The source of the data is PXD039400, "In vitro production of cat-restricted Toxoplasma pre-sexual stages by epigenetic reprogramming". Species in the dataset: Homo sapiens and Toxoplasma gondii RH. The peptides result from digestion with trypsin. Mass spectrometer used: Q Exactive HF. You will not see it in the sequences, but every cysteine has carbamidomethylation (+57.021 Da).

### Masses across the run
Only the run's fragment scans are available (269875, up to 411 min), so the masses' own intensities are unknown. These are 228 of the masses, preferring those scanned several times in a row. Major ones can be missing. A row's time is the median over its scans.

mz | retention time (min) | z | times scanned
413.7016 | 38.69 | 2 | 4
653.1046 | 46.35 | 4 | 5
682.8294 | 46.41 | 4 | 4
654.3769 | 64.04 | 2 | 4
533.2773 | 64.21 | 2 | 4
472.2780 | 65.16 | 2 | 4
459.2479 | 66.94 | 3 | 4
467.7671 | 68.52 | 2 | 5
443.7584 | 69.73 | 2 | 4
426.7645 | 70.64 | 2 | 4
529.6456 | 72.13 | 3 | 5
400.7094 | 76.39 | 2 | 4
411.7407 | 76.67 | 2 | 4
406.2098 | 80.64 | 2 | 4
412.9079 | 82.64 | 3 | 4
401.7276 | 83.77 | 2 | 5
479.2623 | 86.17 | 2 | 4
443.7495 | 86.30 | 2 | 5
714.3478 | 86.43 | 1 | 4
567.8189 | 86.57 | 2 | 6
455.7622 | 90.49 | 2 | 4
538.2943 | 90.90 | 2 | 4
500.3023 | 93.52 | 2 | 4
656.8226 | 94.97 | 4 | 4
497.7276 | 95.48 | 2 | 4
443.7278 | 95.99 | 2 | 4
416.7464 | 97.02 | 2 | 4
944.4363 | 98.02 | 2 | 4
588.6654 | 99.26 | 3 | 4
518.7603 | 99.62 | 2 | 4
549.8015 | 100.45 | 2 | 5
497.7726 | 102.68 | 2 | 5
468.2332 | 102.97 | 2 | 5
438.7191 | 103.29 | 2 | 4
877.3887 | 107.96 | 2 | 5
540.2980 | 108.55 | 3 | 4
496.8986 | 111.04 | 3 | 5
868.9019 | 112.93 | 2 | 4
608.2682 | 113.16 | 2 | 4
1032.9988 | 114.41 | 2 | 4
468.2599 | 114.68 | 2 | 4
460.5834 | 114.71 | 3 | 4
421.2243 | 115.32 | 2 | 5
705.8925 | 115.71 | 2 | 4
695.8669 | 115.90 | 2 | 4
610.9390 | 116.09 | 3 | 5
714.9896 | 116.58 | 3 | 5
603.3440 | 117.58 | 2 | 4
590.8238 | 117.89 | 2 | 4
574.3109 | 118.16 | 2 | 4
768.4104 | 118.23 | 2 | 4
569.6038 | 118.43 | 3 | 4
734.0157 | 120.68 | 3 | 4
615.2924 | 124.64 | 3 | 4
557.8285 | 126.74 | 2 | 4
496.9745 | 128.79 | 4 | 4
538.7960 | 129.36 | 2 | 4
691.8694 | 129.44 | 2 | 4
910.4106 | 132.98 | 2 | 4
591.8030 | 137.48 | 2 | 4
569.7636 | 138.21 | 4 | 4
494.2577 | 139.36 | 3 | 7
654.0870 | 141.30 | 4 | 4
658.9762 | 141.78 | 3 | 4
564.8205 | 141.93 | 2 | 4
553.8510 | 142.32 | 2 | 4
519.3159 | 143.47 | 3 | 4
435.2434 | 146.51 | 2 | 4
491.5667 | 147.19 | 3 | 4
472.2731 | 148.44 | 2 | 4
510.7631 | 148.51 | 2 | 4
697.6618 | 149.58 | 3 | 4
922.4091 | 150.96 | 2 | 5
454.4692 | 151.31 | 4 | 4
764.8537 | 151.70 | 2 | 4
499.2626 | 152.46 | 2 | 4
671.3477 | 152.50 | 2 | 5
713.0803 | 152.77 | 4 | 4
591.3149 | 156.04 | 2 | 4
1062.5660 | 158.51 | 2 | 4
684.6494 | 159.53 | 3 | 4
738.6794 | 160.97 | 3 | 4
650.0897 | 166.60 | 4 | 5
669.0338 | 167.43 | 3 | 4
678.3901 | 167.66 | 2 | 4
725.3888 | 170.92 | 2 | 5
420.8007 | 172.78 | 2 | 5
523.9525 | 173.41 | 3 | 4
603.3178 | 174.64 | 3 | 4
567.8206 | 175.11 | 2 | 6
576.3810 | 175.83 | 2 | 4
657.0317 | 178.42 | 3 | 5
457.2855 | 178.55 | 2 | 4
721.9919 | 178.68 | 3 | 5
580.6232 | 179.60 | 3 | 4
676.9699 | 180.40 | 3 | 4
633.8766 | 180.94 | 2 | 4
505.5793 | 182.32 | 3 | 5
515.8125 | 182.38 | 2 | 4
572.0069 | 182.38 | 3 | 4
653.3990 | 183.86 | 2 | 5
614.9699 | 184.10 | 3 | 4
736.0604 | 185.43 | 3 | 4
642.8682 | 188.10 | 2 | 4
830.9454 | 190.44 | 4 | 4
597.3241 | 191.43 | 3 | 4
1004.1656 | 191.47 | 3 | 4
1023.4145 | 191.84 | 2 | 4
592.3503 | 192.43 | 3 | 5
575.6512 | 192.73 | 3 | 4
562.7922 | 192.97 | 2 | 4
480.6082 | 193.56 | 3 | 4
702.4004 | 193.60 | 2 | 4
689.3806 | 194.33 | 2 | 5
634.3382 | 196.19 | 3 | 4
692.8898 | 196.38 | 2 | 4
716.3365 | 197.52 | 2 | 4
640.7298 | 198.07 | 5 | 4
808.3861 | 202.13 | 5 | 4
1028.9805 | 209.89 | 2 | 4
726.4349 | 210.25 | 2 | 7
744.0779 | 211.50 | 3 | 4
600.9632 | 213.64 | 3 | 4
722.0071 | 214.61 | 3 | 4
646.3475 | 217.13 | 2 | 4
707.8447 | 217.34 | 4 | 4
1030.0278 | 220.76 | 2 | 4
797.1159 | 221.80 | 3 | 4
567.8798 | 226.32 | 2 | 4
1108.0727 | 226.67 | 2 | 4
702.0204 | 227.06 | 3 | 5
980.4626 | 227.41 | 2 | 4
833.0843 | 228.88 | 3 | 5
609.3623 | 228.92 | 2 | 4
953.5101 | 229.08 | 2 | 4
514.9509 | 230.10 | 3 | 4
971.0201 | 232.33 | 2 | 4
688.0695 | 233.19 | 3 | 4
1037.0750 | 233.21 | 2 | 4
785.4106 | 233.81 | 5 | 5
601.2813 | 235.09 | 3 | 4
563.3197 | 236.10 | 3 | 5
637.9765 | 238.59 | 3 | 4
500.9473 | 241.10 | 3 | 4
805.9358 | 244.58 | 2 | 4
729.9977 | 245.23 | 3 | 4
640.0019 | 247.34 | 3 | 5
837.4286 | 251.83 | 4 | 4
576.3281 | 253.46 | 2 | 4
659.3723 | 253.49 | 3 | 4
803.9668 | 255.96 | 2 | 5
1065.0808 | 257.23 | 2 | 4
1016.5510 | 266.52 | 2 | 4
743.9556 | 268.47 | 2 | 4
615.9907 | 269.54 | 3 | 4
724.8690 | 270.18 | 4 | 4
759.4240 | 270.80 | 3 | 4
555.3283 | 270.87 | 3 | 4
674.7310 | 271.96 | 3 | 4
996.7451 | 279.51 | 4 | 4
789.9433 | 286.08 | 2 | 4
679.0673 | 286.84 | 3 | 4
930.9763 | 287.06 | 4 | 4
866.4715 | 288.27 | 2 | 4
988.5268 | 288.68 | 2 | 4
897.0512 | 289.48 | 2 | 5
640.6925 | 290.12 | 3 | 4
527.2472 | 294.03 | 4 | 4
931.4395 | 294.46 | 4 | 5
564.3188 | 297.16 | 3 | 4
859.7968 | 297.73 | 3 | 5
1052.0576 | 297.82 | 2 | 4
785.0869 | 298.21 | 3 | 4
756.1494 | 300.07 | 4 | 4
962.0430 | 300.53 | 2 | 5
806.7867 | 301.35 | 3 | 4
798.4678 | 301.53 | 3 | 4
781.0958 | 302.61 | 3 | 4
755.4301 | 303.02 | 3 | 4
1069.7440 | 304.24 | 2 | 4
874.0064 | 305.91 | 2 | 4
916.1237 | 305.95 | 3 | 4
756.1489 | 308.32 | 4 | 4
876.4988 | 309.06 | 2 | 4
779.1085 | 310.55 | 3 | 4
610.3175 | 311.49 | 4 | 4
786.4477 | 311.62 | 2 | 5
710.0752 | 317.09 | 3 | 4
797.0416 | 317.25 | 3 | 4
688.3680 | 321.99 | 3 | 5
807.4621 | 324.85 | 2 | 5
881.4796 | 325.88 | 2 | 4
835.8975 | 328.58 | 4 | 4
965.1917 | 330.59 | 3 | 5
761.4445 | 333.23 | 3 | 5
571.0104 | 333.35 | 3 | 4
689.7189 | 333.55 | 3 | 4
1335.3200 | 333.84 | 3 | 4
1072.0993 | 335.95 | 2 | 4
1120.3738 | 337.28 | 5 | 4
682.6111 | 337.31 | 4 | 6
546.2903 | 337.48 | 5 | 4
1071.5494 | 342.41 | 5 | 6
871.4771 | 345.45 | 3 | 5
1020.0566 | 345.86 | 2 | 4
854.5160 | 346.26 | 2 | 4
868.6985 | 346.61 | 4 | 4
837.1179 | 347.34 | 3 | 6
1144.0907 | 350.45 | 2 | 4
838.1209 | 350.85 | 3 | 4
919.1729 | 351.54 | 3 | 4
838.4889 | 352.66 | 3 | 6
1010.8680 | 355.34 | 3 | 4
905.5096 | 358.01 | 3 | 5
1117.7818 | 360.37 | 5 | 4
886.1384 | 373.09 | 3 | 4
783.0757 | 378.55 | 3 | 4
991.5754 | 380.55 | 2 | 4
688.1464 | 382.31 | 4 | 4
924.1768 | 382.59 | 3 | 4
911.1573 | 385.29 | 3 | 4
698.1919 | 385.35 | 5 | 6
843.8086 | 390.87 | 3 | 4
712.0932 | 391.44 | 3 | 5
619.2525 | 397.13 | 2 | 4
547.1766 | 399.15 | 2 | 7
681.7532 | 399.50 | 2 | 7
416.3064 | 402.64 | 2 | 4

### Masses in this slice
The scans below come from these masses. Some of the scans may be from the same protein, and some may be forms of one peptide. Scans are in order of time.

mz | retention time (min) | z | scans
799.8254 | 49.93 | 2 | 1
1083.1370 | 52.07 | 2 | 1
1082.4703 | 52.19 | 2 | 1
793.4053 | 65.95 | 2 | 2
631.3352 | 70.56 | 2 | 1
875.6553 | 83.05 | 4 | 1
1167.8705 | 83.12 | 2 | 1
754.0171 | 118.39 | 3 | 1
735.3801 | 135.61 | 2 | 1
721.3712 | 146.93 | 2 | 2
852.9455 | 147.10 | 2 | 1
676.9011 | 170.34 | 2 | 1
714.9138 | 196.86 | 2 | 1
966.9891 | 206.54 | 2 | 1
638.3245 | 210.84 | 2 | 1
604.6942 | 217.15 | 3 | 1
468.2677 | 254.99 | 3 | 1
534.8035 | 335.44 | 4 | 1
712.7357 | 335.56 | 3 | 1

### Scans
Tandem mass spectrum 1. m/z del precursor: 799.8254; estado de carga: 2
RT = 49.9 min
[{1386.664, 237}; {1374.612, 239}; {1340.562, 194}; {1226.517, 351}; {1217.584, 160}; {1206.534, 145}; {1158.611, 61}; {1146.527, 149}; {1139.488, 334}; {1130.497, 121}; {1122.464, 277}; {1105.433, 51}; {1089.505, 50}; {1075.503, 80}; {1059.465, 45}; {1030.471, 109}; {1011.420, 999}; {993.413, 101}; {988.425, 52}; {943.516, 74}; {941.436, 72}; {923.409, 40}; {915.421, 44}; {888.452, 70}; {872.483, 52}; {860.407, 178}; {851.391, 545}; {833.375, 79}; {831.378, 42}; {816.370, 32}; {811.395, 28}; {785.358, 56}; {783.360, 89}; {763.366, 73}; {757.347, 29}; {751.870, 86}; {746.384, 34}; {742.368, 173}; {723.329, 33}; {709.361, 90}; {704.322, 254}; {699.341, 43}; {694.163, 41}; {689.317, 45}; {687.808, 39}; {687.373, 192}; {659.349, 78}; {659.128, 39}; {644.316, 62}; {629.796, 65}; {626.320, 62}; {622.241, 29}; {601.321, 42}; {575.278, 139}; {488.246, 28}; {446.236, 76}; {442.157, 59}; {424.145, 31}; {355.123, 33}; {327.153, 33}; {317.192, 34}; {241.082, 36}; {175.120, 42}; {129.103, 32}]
Possible identities:
1) EENSQCFEEEAAR: 0.99
Peak annotations:
175.120 y1
241.082 b2-H2O
317.192 y3
355.123 b3-H2O
442.157 b4-H2O
446.236 y4
575.278 y5
704.322 y6
833.375 y7-H2O
851.391 y7
993.413 y8-H2O
1011.420 y8
1122.464 y9-NH3
1139.488 y9
1226.517 y10
1340.562 y11

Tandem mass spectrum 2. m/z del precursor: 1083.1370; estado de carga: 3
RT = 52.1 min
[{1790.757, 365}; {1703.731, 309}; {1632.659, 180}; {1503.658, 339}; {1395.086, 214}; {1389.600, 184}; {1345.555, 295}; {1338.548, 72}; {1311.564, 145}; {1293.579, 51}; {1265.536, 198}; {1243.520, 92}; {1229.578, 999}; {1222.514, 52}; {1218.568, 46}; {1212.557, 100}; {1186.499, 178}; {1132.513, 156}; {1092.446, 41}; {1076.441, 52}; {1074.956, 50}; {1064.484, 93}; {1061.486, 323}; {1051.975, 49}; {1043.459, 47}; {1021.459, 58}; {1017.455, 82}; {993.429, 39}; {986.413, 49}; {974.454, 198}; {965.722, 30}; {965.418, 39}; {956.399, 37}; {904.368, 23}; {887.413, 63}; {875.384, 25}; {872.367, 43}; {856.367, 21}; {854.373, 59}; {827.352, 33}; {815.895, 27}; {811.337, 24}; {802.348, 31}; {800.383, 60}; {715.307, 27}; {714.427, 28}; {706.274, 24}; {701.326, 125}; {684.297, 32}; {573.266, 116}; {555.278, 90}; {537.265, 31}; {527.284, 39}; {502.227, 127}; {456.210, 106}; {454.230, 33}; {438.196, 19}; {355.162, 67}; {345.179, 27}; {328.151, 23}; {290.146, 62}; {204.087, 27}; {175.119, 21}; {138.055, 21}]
Possible identities:
1) TPEQVCSACGAVGHSAENCPASSSVQAPDDR selected as M+3: 0.99
Peak annotations:
175.119 y1
290.146 y2
328.151 b3
355.162 internal PEQ
438.196 b4-H2O
454.230 internal PEQV
456.210 b4
502.227 y4
527.284 a5
537.265 b5-H2O
555.278 b5
573.266 y5
684.297 y6-NH3
701.326 y6
715.307 b6
800.383 y7
802.348 b7
887.413 y8
974.454 y9
1061.486 y10
1076.441 parent-NH3+++
1092.446 b21++
1132.513 y11
1186.499 y23++
1212.557 y12-NH3
1229.578 y12
1243.520 b12-NH3
1265.536 y25++
1345.555 y26++
1389.600 y13
1395.086 y27++
1503.658 y14
1703.731 y16
1790.757 y17

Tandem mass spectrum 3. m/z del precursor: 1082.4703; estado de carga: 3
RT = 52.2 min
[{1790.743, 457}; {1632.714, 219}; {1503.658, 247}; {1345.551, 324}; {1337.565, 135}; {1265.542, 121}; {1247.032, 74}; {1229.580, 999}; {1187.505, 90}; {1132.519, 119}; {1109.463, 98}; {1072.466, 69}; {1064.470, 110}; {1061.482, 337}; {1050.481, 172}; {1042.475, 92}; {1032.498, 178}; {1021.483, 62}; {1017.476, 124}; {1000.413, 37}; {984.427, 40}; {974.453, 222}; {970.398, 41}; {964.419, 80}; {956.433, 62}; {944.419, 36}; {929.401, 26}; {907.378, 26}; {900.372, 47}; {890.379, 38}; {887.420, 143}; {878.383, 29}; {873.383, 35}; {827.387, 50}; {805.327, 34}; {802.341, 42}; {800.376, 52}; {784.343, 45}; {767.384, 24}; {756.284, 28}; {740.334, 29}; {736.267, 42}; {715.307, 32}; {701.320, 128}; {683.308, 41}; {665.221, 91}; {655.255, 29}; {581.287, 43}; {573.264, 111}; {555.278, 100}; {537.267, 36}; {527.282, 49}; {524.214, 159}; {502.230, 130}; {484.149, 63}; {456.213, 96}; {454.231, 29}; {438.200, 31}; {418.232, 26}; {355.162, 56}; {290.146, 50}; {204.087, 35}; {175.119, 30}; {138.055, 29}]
Possible identities:
1) TPEQVCSACGAVGHSAENCPASSSVQAPDDR selected as M+1: 0.99
Peak annotations:
175.119 y1
290.146 y2
355.162 internal PEQ
438.200 b4-H2O
454.231 internal PEQV
456.213 b4
502.230 y4
527.282 a5
537.267 b5-H2O
555.278 b5
573.264 y5
683.308 y6-H2O
701.320 y6
715.307 b6
784.343 b7-H2O
800.376 y7
802.341 b7
873.383 b8
887.420 y8
956.433 y9-H2O
964.419 y18++
974.453 y9
984.427 y19-NH3++
1042.475 y20++
1061.482 y10
1132.519 y11
1229.580 y12
1265.542 y25++
1345.551 y26++
1503.658 y14
1632.714 y15
1790.743 y17

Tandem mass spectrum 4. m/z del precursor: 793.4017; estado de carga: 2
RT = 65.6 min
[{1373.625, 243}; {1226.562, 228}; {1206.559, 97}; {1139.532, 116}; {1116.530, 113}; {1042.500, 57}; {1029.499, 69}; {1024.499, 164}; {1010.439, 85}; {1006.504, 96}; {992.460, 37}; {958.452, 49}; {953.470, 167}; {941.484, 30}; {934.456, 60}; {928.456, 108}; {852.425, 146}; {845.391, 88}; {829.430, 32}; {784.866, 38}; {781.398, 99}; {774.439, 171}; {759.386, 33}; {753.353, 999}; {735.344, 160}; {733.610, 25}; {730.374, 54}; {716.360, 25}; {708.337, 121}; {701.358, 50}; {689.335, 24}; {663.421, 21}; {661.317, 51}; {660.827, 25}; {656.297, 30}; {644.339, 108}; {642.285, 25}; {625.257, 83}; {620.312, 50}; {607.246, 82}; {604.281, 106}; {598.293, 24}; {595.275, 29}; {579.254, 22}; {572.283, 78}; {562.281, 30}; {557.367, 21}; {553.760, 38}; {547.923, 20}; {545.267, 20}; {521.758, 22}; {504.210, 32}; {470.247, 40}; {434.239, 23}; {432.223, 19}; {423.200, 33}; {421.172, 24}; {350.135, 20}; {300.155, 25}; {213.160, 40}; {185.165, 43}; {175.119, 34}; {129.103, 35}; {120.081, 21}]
Possible identities:
1) VIFSDATVPGEGEHK: 0.99
Peak annotations:
120.081 imm. F
129.103 y1-H2O
185.165 a2
213.160 b2
350.135 internal FSD
421.172 internal FSDA
562.281 b5
607.246 internal PGEGEH
656.297 y6
716.360 b7-H2O
735.344 y7-H2O
753.353 y7
852.425 y8
953.470 y9
1006.504 y10-H2O
1024.499 y10
1139.532 y11
1226.562 y12
1373.625 y13

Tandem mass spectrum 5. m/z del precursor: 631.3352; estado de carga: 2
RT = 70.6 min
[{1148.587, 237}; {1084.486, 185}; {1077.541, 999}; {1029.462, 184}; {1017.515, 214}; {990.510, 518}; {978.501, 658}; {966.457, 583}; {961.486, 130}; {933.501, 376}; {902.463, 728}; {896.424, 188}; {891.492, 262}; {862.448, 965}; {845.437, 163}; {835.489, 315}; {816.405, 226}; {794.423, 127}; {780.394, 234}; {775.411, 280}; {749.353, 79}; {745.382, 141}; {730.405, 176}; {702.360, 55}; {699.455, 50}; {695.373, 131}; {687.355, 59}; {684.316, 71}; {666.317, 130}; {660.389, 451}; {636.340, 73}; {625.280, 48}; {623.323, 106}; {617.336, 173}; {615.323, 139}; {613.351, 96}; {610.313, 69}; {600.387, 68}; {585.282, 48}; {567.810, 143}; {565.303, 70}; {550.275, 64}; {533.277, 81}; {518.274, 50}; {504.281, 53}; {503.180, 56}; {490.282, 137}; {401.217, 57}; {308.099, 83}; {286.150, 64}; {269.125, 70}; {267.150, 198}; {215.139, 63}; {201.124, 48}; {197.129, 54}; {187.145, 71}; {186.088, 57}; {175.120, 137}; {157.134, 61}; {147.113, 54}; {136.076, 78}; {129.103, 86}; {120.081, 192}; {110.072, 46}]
Possible identities:
1) LASGASDGLMIAR: 0.99
Peak annotations:
157.134 a2
175.120 y1
490.282 y4
660.389 y6
775.411 y7
862.448 y8
990.510 y10
1077.541 y11
1148.587 y12

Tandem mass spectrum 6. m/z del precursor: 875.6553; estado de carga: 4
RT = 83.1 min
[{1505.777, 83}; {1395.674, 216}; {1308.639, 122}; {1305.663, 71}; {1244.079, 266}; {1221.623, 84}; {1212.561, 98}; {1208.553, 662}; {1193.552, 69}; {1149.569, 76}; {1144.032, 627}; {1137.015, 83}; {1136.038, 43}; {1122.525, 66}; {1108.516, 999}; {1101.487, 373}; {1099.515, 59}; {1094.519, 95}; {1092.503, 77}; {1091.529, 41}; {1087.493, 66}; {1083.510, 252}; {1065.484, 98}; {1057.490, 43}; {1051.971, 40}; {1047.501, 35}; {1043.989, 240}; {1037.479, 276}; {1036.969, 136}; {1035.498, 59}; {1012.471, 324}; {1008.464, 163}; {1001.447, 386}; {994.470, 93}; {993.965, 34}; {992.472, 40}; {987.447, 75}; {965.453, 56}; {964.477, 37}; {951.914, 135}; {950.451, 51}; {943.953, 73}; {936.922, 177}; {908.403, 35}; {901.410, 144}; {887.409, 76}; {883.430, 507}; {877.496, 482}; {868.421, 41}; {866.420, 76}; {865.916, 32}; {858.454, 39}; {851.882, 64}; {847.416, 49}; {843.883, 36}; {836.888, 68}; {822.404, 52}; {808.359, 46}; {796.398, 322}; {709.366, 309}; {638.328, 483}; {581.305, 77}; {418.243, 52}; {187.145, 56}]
Possible identities:
1) TLAEVSPEHGQGVTVHDEEAEAEAESSAGYSGVR selected as M+1: 0.99
Peak annotations:
187.145 a2
418.243 y4
581.305 y5
638.328 y6
709.366 y7
796.398 y8
883.430 y9
943.953 b18++
964.477 b9
994.470 y10-H2O
1008.464 b19++
1012.471 y10
1043.989 b20++
1083.510 y11
1099.515 b21-H2O++
1108.516 b21++
1144.032 b22++
1149.569 b11
1208.553 b23++
1212.561 y12
1244.079 b24++
1305.663 b13
1505.777 b15

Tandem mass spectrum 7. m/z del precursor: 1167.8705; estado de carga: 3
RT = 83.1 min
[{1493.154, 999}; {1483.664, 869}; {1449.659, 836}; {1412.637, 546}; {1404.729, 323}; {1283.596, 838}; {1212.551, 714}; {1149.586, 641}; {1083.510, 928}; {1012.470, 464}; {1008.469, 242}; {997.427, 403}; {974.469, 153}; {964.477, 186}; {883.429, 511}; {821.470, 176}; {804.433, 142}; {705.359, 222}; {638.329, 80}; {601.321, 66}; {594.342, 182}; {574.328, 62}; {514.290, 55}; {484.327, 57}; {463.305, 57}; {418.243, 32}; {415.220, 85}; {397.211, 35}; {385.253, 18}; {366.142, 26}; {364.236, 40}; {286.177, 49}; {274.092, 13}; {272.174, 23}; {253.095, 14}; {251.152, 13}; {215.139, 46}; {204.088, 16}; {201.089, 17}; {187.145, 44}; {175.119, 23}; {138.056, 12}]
Possible identities:
1) TLAEVSPEHGQGVTVHDEEAEAEAESSAGYSGVR selected as M+3: 0.99
Peak annotations:
175.119 y1
187.145 a2
201.089 internal AE
215.139 b2
253.095 internal HD
286.177 b3
397.211 b4-H2O
415.220 b4
418.243 y4
514.290 b5
601.321 b6
638.329 y6
883.429 y9
964.477 b9
997.427 y19++
1008.469 b19++
1012.470 y10
1083.510 y11
1212.551 y12
1283.596 y13
1412.637 y14
1449.659 y28++
1483.664 y15
1493.154 y29++

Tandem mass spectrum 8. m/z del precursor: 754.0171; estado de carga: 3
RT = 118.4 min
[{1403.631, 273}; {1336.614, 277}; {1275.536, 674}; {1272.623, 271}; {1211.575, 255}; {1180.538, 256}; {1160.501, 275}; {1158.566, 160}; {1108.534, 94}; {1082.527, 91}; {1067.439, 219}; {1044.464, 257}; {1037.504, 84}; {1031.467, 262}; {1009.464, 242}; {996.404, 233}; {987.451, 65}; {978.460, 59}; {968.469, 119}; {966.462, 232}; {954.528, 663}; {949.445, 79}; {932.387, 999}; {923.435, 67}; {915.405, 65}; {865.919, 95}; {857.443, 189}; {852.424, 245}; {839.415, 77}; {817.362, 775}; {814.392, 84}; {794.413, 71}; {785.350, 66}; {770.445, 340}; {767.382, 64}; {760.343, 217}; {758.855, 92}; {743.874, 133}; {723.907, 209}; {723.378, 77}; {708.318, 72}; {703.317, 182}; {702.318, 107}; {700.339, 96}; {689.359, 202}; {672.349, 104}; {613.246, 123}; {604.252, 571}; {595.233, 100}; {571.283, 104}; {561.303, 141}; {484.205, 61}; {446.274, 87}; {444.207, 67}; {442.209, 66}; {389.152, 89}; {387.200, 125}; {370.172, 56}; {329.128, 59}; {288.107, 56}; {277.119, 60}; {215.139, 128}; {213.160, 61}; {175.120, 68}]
Possible identities:
1) EIDGDTLLKDEVDGGVGCPDR: 0.99
Peak annotations:
175.120 y1
215.139 a2
370.172 y3-NH3
387.200 y3
604.252 y5
613.246 b6-H2O
702.318 y13++
703.317 y6
758.855 y14++
760.343 y7
817.362 y8
839.415 b8-H2O
865.919 y16++
923.435 y17++
932.387 y9
1009.464 y19++
1031.467 y10
1082.527 b10-H2O
1160.501 y11
1211.575 b11-H2O
1275.536 y12
1403.631 y13

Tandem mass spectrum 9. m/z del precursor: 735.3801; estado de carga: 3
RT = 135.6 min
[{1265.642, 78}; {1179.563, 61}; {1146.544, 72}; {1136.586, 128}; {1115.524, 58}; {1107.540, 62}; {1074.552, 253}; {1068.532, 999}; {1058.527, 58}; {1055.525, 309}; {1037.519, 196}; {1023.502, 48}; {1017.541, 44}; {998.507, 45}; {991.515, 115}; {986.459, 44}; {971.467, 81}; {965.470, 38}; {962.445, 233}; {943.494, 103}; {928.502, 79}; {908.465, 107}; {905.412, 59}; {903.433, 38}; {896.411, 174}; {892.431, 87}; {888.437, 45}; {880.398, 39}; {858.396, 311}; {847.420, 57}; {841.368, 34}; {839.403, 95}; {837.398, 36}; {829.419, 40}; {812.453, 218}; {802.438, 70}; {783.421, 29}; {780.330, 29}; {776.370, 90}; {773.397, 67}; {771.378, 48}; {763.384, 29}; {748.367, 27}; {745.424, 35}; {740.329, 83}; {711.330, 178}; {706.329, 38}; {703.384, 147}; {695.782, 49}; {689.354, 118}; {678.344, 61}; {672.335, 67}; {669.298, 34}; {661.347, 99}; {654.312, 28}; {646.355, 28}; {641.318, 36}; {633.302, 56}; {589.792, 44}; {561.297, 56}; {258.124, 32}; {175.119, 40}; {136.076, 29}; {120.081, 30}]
Possible identities:
1) AGAANLDVVQEVEYVKQENK: 0.90
Peak annotations:
136.076 imm. Y
646.355 y5
745.424 y6
1037.519 y8
1058.527 y19-NH3++
1068.532 b11
1136.586 y9
1265.642 y10

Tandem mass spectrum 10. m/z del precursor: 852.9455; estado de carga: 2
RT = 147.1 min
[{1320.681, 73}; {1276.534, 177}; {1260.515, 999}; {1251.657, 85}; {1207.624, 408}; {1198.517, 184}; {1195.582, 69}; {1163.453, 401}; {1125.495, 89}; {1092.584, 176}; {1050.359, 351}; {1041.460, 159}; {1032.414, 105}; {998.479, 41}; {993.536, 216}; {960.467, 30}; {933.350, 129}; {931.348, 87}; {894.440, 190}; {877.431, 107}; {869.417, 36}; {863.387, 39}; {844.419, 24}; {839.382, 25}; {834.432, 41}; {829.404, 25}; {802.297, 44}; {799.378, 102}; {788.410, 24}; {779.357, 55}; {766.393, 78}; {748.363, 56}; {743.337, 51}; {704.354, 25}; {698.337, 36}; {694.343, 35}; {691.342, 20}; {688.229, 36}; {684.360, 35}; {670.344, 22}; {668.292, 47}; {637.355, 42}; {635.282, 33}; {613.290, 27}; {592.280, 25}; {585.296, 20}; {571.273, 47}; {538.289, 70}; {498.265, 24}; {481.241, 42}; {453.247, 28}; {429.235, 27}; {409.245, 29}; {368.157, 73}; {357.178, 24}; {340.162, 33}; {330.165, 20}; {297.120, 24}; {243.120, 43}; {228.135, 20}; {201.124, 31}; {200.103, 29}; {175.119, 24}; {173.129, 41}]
Compared with scan 9, this peptide measures about 499.24 Da lighter. Shifted by that mass: that scan's y8 to 538.289 (y4 here), y9 to 637.355 (y5 here), y10 to 766.393 (y6 here).
Possible identities:
1) AGAANLDVVQEVEYVK: 0.99
Peak annotations:
200.103 b3
357.178 internal VQE
368.157 b5-NH3
409.245 y3
481.241 b6-NH3
498.265 b6
538.289 y4
585.296 a7
613.290 b7
637.355 y5
694.343 b8-H2O
766.393 y6
844.419 parent-NH3++
877.431 y7-NH3
894.440 y7
993.536 y8
1092.584 y9
1207.624 y10
1320.681 y11

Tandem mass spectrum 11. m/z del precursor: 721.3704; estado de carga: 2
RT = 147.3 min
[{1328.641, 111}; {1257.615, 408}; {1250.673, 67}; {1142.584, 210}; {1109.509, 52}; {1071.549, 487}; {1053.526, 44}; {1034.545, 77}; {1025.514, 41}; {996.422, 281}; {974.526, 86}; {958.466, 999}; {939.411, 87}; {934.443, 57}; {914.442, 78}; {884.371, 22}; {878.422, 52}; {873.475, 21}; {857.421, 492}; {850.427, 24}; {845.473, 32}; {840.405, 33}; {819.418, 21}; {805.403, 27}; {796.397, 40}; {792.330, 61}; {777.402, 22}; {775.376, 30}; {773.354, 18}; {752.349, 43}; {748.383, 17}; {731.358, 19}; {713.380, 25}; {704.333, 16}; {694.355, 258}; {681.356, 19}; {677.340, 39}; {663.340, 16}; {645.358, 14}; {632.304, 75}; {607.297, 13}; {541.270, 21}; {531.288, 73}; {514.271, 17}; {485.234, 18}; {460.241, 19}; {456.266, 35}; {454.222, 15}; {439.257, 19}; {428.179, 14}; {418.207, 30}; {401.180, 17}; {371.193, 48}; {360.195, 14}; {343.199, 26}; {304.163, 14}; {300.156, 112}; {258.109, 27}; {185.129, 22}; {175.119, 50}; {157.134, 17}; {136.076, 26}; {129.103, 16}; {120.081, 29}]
Possible identities:
1) LADALTYYIQDR: 0.99
Peak annotations:
136.076 imm. Y
157.134 a2
175.119 y1
185.129 b2
258.109 internal ADA
300.156 b3
343.199 a4
371.193 b4
401.180 y3-NH3
418.207 y3
428.179 internal TYY
531.288 y4
541.270 internal LTYY
694.355 y5
748.383 b7
857.421 y6
958.466 y7
1071.549 y8
1142.584 y9
1257.615 y10
1328.641 y11

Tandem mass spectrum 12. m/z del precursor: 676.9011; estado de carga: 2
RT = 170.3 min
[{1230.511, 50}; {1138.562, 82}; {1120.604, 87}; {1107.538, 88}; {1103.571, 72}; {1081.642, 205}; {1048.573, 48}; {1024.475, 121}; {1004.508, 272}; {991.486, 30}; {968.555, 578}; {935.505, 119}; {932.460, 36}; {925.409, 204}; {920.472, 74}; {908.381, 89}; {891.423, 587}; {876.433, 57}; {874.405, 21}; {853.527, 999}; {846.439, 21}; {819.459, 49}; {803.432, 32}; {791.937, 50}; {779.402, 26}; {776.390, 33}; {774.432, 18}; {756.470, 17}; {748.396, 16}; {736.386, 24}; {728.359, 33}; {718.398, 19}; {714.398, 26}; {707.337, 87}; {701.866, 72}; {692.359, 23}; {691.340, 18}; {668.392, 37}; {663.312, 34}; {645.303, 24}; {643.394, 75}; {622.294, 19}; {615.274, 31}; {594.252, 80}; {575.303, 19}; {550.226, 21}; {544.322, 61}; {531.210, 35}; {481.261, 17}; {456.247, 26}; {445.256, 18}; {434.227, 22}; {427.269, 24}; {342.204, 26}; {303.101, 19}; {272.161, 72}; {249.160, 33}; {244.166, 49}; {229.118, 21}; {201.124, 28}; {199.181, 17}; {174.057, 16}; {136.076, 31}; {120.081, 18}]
Possible identities:
1) SALIDPLVVNVGR: 0.99
Peak annotations:
201.124 internal ID-CO
229.118 internal ID
244.166 a3
272.161 b3
342.204 internal LID
427.269 y8++
445.256 y4
544.322 y5
643.394 y6
668.392 parent-NH3++
756.470 y7
853.527 y8
968.555 y9
1081.642 y10

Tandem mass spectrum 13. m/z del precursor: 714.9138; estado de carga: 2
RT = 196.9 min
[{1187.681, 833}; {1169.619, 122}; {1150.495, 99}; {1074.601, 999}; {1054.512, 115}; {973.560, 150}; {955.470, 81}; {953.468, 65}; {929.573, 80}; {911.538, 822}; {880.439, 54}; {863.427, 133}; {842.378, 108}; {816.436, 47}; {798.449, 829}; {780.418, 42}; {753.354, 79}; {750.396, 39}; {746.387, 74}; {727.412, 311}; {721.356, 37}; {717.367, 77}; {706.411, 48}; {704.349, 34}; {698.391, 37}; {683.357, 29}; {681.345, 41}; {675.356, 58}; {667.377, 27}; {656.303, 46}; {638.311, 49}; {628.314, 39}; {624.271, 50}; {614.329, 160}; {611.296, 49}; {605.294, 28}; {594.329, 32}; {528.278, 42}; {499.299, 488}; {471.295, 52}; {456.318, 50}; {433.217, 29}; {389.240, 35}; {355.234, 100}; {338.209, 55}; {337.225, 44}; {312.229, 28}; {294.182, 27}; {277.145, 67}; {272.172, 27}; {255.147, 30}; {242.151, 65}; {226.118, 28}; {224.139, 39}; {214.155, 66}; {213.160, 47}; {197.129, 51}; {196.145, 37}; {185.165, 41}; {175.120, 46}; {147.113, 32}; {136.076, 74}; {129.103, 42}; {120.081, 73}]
Possible identities:
1) QLLYLAIDGVAPR: 0.99
Peak annotations:
136.076 imm. Y
175.120 y1
214.155 a2
224.139 b2-H2O
242.151 b2
255.147 y2-NH3
272.172 y2
337.225 b3-H2O
338.209 b3-NH3
355.234 b3
499.299 y5
614.329 y6
706.411 parent-NH3++
727.412 y7
798.449 y8
911.538 y9
1074.601 y10
1187.681 y11

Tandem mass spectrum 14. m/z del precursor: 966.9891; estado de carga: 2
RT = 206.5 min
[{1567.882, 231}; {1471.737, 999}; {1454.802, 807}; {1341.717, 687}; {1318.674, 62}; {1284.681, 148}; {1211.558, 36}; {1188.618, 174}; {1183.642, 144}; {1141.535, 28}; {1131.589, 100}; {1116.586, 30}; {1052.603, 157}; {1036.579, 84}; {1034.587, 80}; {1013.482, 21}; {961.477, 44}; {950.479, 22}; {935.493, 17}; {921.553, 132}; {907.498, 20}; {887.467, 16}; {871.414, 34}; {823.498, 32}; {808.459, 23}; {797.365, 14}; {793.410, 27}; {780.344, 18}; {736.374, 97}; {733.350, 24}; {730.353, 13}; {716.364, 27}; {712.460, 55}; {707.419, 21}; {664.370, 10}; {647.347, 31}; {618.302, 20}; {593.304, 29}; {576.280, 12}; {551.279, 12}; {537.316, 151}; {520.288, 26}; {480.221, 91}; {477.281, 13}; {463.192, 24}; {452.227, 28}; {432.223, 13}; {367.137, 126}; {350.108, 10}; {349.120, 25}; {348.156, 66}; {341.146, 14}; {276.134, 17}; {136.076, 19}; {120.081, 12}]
Possible identities:
1) SPYLPGEGPFGLVVCPSR selected as M+1: 0.70
Peak annotations:
120.081 imm. F
136.076 imm. Y
341.146 internal PGEG
348.156 b3
618.302 y5
736.374 y14++
887.467 y8
1131.589 y10
1188.618 y11
1471.737 y14

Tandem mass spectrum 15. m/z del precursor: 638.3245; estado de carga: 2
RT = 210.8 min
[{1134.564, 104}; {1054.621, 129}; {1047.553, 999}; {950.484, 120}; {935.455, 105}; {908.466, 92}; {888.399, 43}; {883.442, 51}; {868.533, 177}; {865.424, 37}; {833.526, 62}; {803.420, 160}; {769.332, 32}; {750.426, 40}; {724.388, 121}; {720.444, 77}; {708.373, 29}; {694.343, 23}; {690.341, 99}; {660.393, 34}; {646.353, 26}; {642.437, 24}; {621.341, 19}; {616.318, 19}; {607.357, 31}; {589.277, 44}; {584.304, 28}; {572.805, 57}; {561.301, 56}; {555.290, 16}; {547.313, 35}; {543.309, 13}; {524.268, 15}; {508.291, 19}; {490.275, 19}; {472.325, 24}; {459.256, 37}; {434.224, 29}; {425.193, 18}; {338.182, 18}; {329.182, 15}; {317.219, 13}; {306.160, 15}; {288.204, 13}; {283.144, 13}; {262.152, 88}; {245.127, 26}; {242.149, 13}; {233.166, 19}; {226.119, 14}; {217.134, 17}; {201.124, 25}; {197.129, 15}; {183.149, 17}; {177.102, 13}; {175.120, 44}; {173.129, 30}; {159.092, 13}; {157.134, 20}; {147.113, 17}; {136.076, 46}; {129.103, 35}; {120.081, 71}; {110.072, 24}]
Possible identities:
1) MPPFLEALDSR: 0.99
Peak annotations:
120.081 imm. F
175.120 y1
245.127 y2-NH3
262.152 y2
524.268 y9++
561.301 y5
572.805 y10++
690.341 y6
803.420 y7
950.484 y8
1047.553 y9

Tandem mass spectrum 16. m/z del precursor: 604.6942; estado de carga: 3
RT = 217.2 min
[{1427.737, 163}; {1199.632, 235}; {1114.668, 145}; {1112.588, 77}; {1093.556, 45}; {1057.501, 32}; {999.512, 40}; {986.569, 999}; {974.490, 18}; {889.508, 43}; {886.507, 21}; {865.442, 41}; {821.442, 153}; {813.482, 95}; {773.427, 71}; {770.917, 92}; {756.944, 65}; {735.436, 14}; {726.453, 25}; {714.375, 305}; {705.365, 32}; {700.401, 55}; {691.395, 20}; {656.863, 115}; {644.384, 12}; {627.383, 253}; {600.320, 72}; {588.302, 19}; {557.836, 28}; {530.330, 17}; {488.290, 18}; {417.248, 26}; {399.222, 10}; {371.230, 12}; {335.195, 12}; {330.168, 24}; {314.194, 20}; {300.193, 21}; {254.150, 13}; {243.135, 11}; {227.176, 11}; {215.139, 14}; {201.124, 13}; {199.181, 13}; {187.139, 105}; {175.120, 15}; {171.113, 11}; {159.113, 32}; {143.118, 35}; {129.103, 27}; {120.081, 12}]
Possible identities:
1) SVLLEGVKPYVPILER: 0.99
Peak annotations:
159.113 a2
175.120 y1
199.181 internal LL-CO
215.139 internal LE-CO
227.176 internal LL
243.135 internal LE
300.193 b3
314.194 y5++
399.222 internal LEGV
417.248 y3
488.290 internal VKPY
530.330 y4
557.836 y9++
627.383 y5
691.395 y12-H2O++
700.401 y12++
726.453 y6
756.944 y13++
813.482 y14++
889.508 y7
986.569 y8
1114.668 y9

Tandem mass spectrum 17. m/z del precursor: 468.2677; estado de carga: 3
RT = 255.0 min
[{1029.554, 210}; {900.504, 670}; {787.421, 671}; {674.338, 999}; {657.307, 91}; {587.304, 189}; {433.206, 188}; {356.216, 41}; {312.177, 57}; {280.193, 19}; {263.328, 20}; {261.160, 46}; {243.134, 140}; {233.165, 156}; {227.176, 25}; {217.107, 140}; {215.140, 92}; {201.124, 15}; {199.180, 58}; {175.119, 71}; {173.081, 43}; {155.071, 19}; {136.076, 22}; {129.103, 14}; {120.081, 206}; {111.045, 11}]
Possible identities:
1) FLLELLSFQHR: 0.99
Peak annotations:
120.081 imm. F
175.119 y1
199.180 internal LL-CO
201.124 internal LS
215.140 internal LE-CO
227.176 internal LL
233.165 a2
243.134 internal LE
261.160 b2
312.177 y2
356.216 internal LLE
587.304 y4
657.307 y5-NH3
674.338 y5
787.421 y6
900.504 y7
1029.554 y8

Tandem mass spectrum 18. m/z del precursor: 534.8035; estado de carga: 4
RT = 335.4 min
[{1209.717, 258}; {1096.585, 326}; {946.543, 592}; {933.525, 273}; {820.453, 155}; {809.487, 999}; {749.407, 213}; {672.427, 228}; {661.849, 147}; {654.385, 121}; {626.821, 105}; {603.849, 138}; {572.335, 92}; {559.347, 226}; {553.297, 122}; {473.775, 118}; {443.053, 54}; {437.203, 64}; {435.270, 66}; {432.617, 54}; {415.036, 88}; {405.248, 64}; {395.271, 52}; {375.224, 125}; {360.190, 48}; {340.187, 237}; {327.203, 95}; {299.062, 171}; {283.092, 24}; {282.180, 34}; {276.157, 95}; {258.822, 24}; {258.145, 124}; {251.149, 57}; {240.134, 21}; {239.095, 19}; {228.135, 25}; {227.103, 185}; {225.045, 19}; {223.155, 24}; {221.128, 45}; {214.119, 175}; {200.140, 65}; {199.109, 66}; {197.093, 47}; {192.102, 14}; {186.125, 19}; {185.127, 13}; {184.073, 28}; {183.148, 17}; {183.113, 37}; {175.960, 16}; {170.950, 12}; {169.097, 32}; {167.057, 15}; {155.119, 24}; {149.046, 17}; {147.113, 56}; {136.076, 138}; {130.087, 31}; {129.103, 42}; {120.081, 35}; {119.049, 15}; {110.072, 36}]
Possible identities:
1) VNLPELYTFLHHLAIVEK: 0.99
Peak annotations:
110.072 imm. H
120.081 imm. F
129.103 y1-H2O
130.087 y1-NH3
136.076 imm. Y
147.113 y1
185.127 internal LA
186.125 a2
197.093 b2-NH3
199.109 internal PE-CO
200.140 internal NL-CO
214.119 b2
223.155 internal LH-CO
227.103 internal PE
228.135 internal NL
251.149 internal LH
258.145 y2-H2O
276.157 y2
327.203 b3
340.187 internal LPE
375.224 y3
405.248 y7++
435.270 internal HLAI
473.775 y8++
553.297 b5
559.347 y5
603.849 y10++
654.385 y11++
672.427 y6
809.487 y7
946.543 y8

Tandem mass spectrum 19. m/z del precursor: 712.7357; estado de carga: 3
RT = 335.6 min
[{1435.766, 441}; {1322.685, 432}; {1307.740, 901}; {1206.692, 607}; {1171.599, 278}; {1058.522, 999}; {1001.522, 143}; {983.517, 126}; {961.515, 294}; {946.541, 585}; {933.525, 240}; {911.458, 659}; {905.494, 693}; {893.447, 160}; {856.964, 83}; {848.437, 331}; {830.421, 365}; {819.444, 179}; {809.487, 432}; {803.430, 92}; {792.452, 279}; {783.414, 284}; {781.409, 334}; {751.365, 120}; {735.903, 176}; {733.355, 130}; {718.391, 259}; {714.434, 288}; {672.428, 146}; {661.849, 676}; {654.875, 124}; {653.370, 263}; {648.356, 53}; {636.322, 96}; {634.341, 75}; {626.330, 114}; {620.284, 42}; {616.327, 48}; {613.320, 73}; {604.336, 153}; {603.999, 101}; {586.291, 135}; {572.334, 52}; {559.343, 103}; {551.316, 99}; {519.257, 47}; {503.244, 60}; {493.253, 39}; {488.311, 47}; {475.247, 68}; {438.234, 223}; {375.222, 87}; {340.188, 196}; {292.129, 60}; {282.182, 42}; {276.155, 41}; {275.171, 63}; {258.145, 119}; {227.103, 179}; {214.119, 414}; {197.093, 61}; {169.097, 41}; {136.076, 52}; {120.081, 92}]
Same neutral mass as scan 18, in a different charge state and at about the same time. Shared peaks include that scan's b2, y2, y3, y5, y6, y7 and y8.
Possible identities:
1) VNLPELYTFLHHLAIVEK: 0.99
Peak annotations:
120.081 imm. F
136.076 imm. Y
197.093 b2-NH3
214.119 b2
258.145 y2-H2O
276.155 y2
340.188 internal LPE
375.222 y3
488.311 y4
559.343 y5
603.999 y15+++
604.336 y15+++ iso1
672.428 y6
735.903 y12++
751.365 internal PELYTF
792.452 y13++
809.487 y7
856.964 y14++
905.494 y15++
946.541 y8
1206.692 y10
1307.740 y11

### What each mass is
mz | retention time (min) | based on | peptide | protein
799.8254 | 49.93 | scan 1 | EENSQCFEEEAAR | Putative 5'-3' exoribonuclease (A0A7J6KCQ8)
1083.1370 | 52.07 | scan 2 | TPEQVCSACGAVGHSAENCPASSSVQAPDDR selected as M+3 | Putative 5'-3' exoribonuclease (A0A7J6KCQ8)
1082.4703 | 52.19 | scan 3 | TPEQVCSACGAVGHSAENCPASSSVQAPDDR selected as M+1 | Putative 5'-3' exoribonuclease (A0A7J6KCQ8)
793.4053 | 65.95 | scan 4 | VIFSDATVPGEGEHK | Putative 5'-3' exoribonuclease (A0A7J6KCQ8)
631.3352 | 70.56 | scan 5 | LASGASDGLMIAR | tRNA-dihydrouridine(47) synthase [NAD(P)(+)] (B9Q8D5)
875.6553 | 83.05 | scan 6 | TLAEVSPEHGQGVTVHDEEAEAEAESSAGYSGVR selected as M+1 | Putative 5'-3' exoribonuclease (A0A7J6KCQ8)
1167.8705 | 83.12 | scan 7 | TLAEVSPEHGQGVTVHDEEAEAEAESSAGYSGVR selected as M+3 | Putative 5'-3' exoribonuclease (A0A7J6KCQ8)
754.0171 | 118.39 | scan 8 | EIDGDTLLKDEVDGGVGCPDR | Putative 5'-3' exoribonuclease (A0A7J6KCQ8)
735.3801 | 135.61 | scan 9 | AGAANLDVVQEVEYVKQENK | RNA helicase (B6KVH5)
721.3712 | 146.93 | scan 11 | LADALTYYIQDR | Putative 5'-3' exoribonuclease (A0A7J6KCQ8)
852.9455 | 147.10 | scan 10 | AGAANLDVVQEVEYVK | RNA helicase (B6KVH5)
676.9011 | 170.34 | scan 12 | SALIDPLVVNVGR | RNA helicase (B6KVH5)
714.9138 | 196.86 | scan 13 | QLLYLAIDGVAPR | Putative 5'-3' exoribonuclease (A0A7J6KCQ8)
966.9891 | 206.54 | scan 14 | SPYLPGEGPFGLVVCPSR selected as M+1 (uncertain) | RNA helicase (B6KVH5), if the peptide is right
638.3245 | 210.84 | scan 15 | MPPFLEALDSR | RNA helicase (B6KVH5)
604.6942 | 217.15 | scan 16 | SVLLEGVKPYVPILER | Putative 5'-3' exoribonuclease (A0A7J6KCQ8)
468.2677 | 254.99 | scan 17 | FLLELLSFQHR | tRNA-dihydrouridine(47) synthase [NAD(P)(+)] (B9Q8D5)
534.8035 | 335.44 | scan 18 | VNLPELYTFLHHLAIVEK | Putative 5'-3' exoribonuclease (A0A7J6KCQ8)
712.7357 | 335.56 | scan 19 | VNLPELYTFLHHLAIVEK | Putative 5'-3' exoribonuclease (A0A7J6KCQ8)

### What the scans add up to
- Scans 1, 2, 3, 4, 6, 7, 8, 11, 13, 16, 18 and 19: 9 peptides of Putative 5'-3' exoribonuclease (TGRH88_017340, A0A7J6KCQ8, Toxoplasma gondii). These scans cover residues 118-130, 190-201, 213-227, 279-309, 435-452, 584-596, 654-674, 901-934 and 996-1011 of its 1239 residues.
- Scans 5 and 17: 2 peptides of tRNA-dihydrouridine(47) synthase [NAD(P)(+)] (BN1205_068860, B9Q8D5, Toxoplasma gondii). These scans cover residues 1028-1040 and 1093-1103 of its 1220 residues.
- Scans 9, 10, 12 and 15: 4 peptides of RNA helicase (BN1205_105930, B6KVH5, Toxoplasma gondii). These scans cover residues 415-447 and 586-596 of its 657 residues. Scan 14 may belong here too.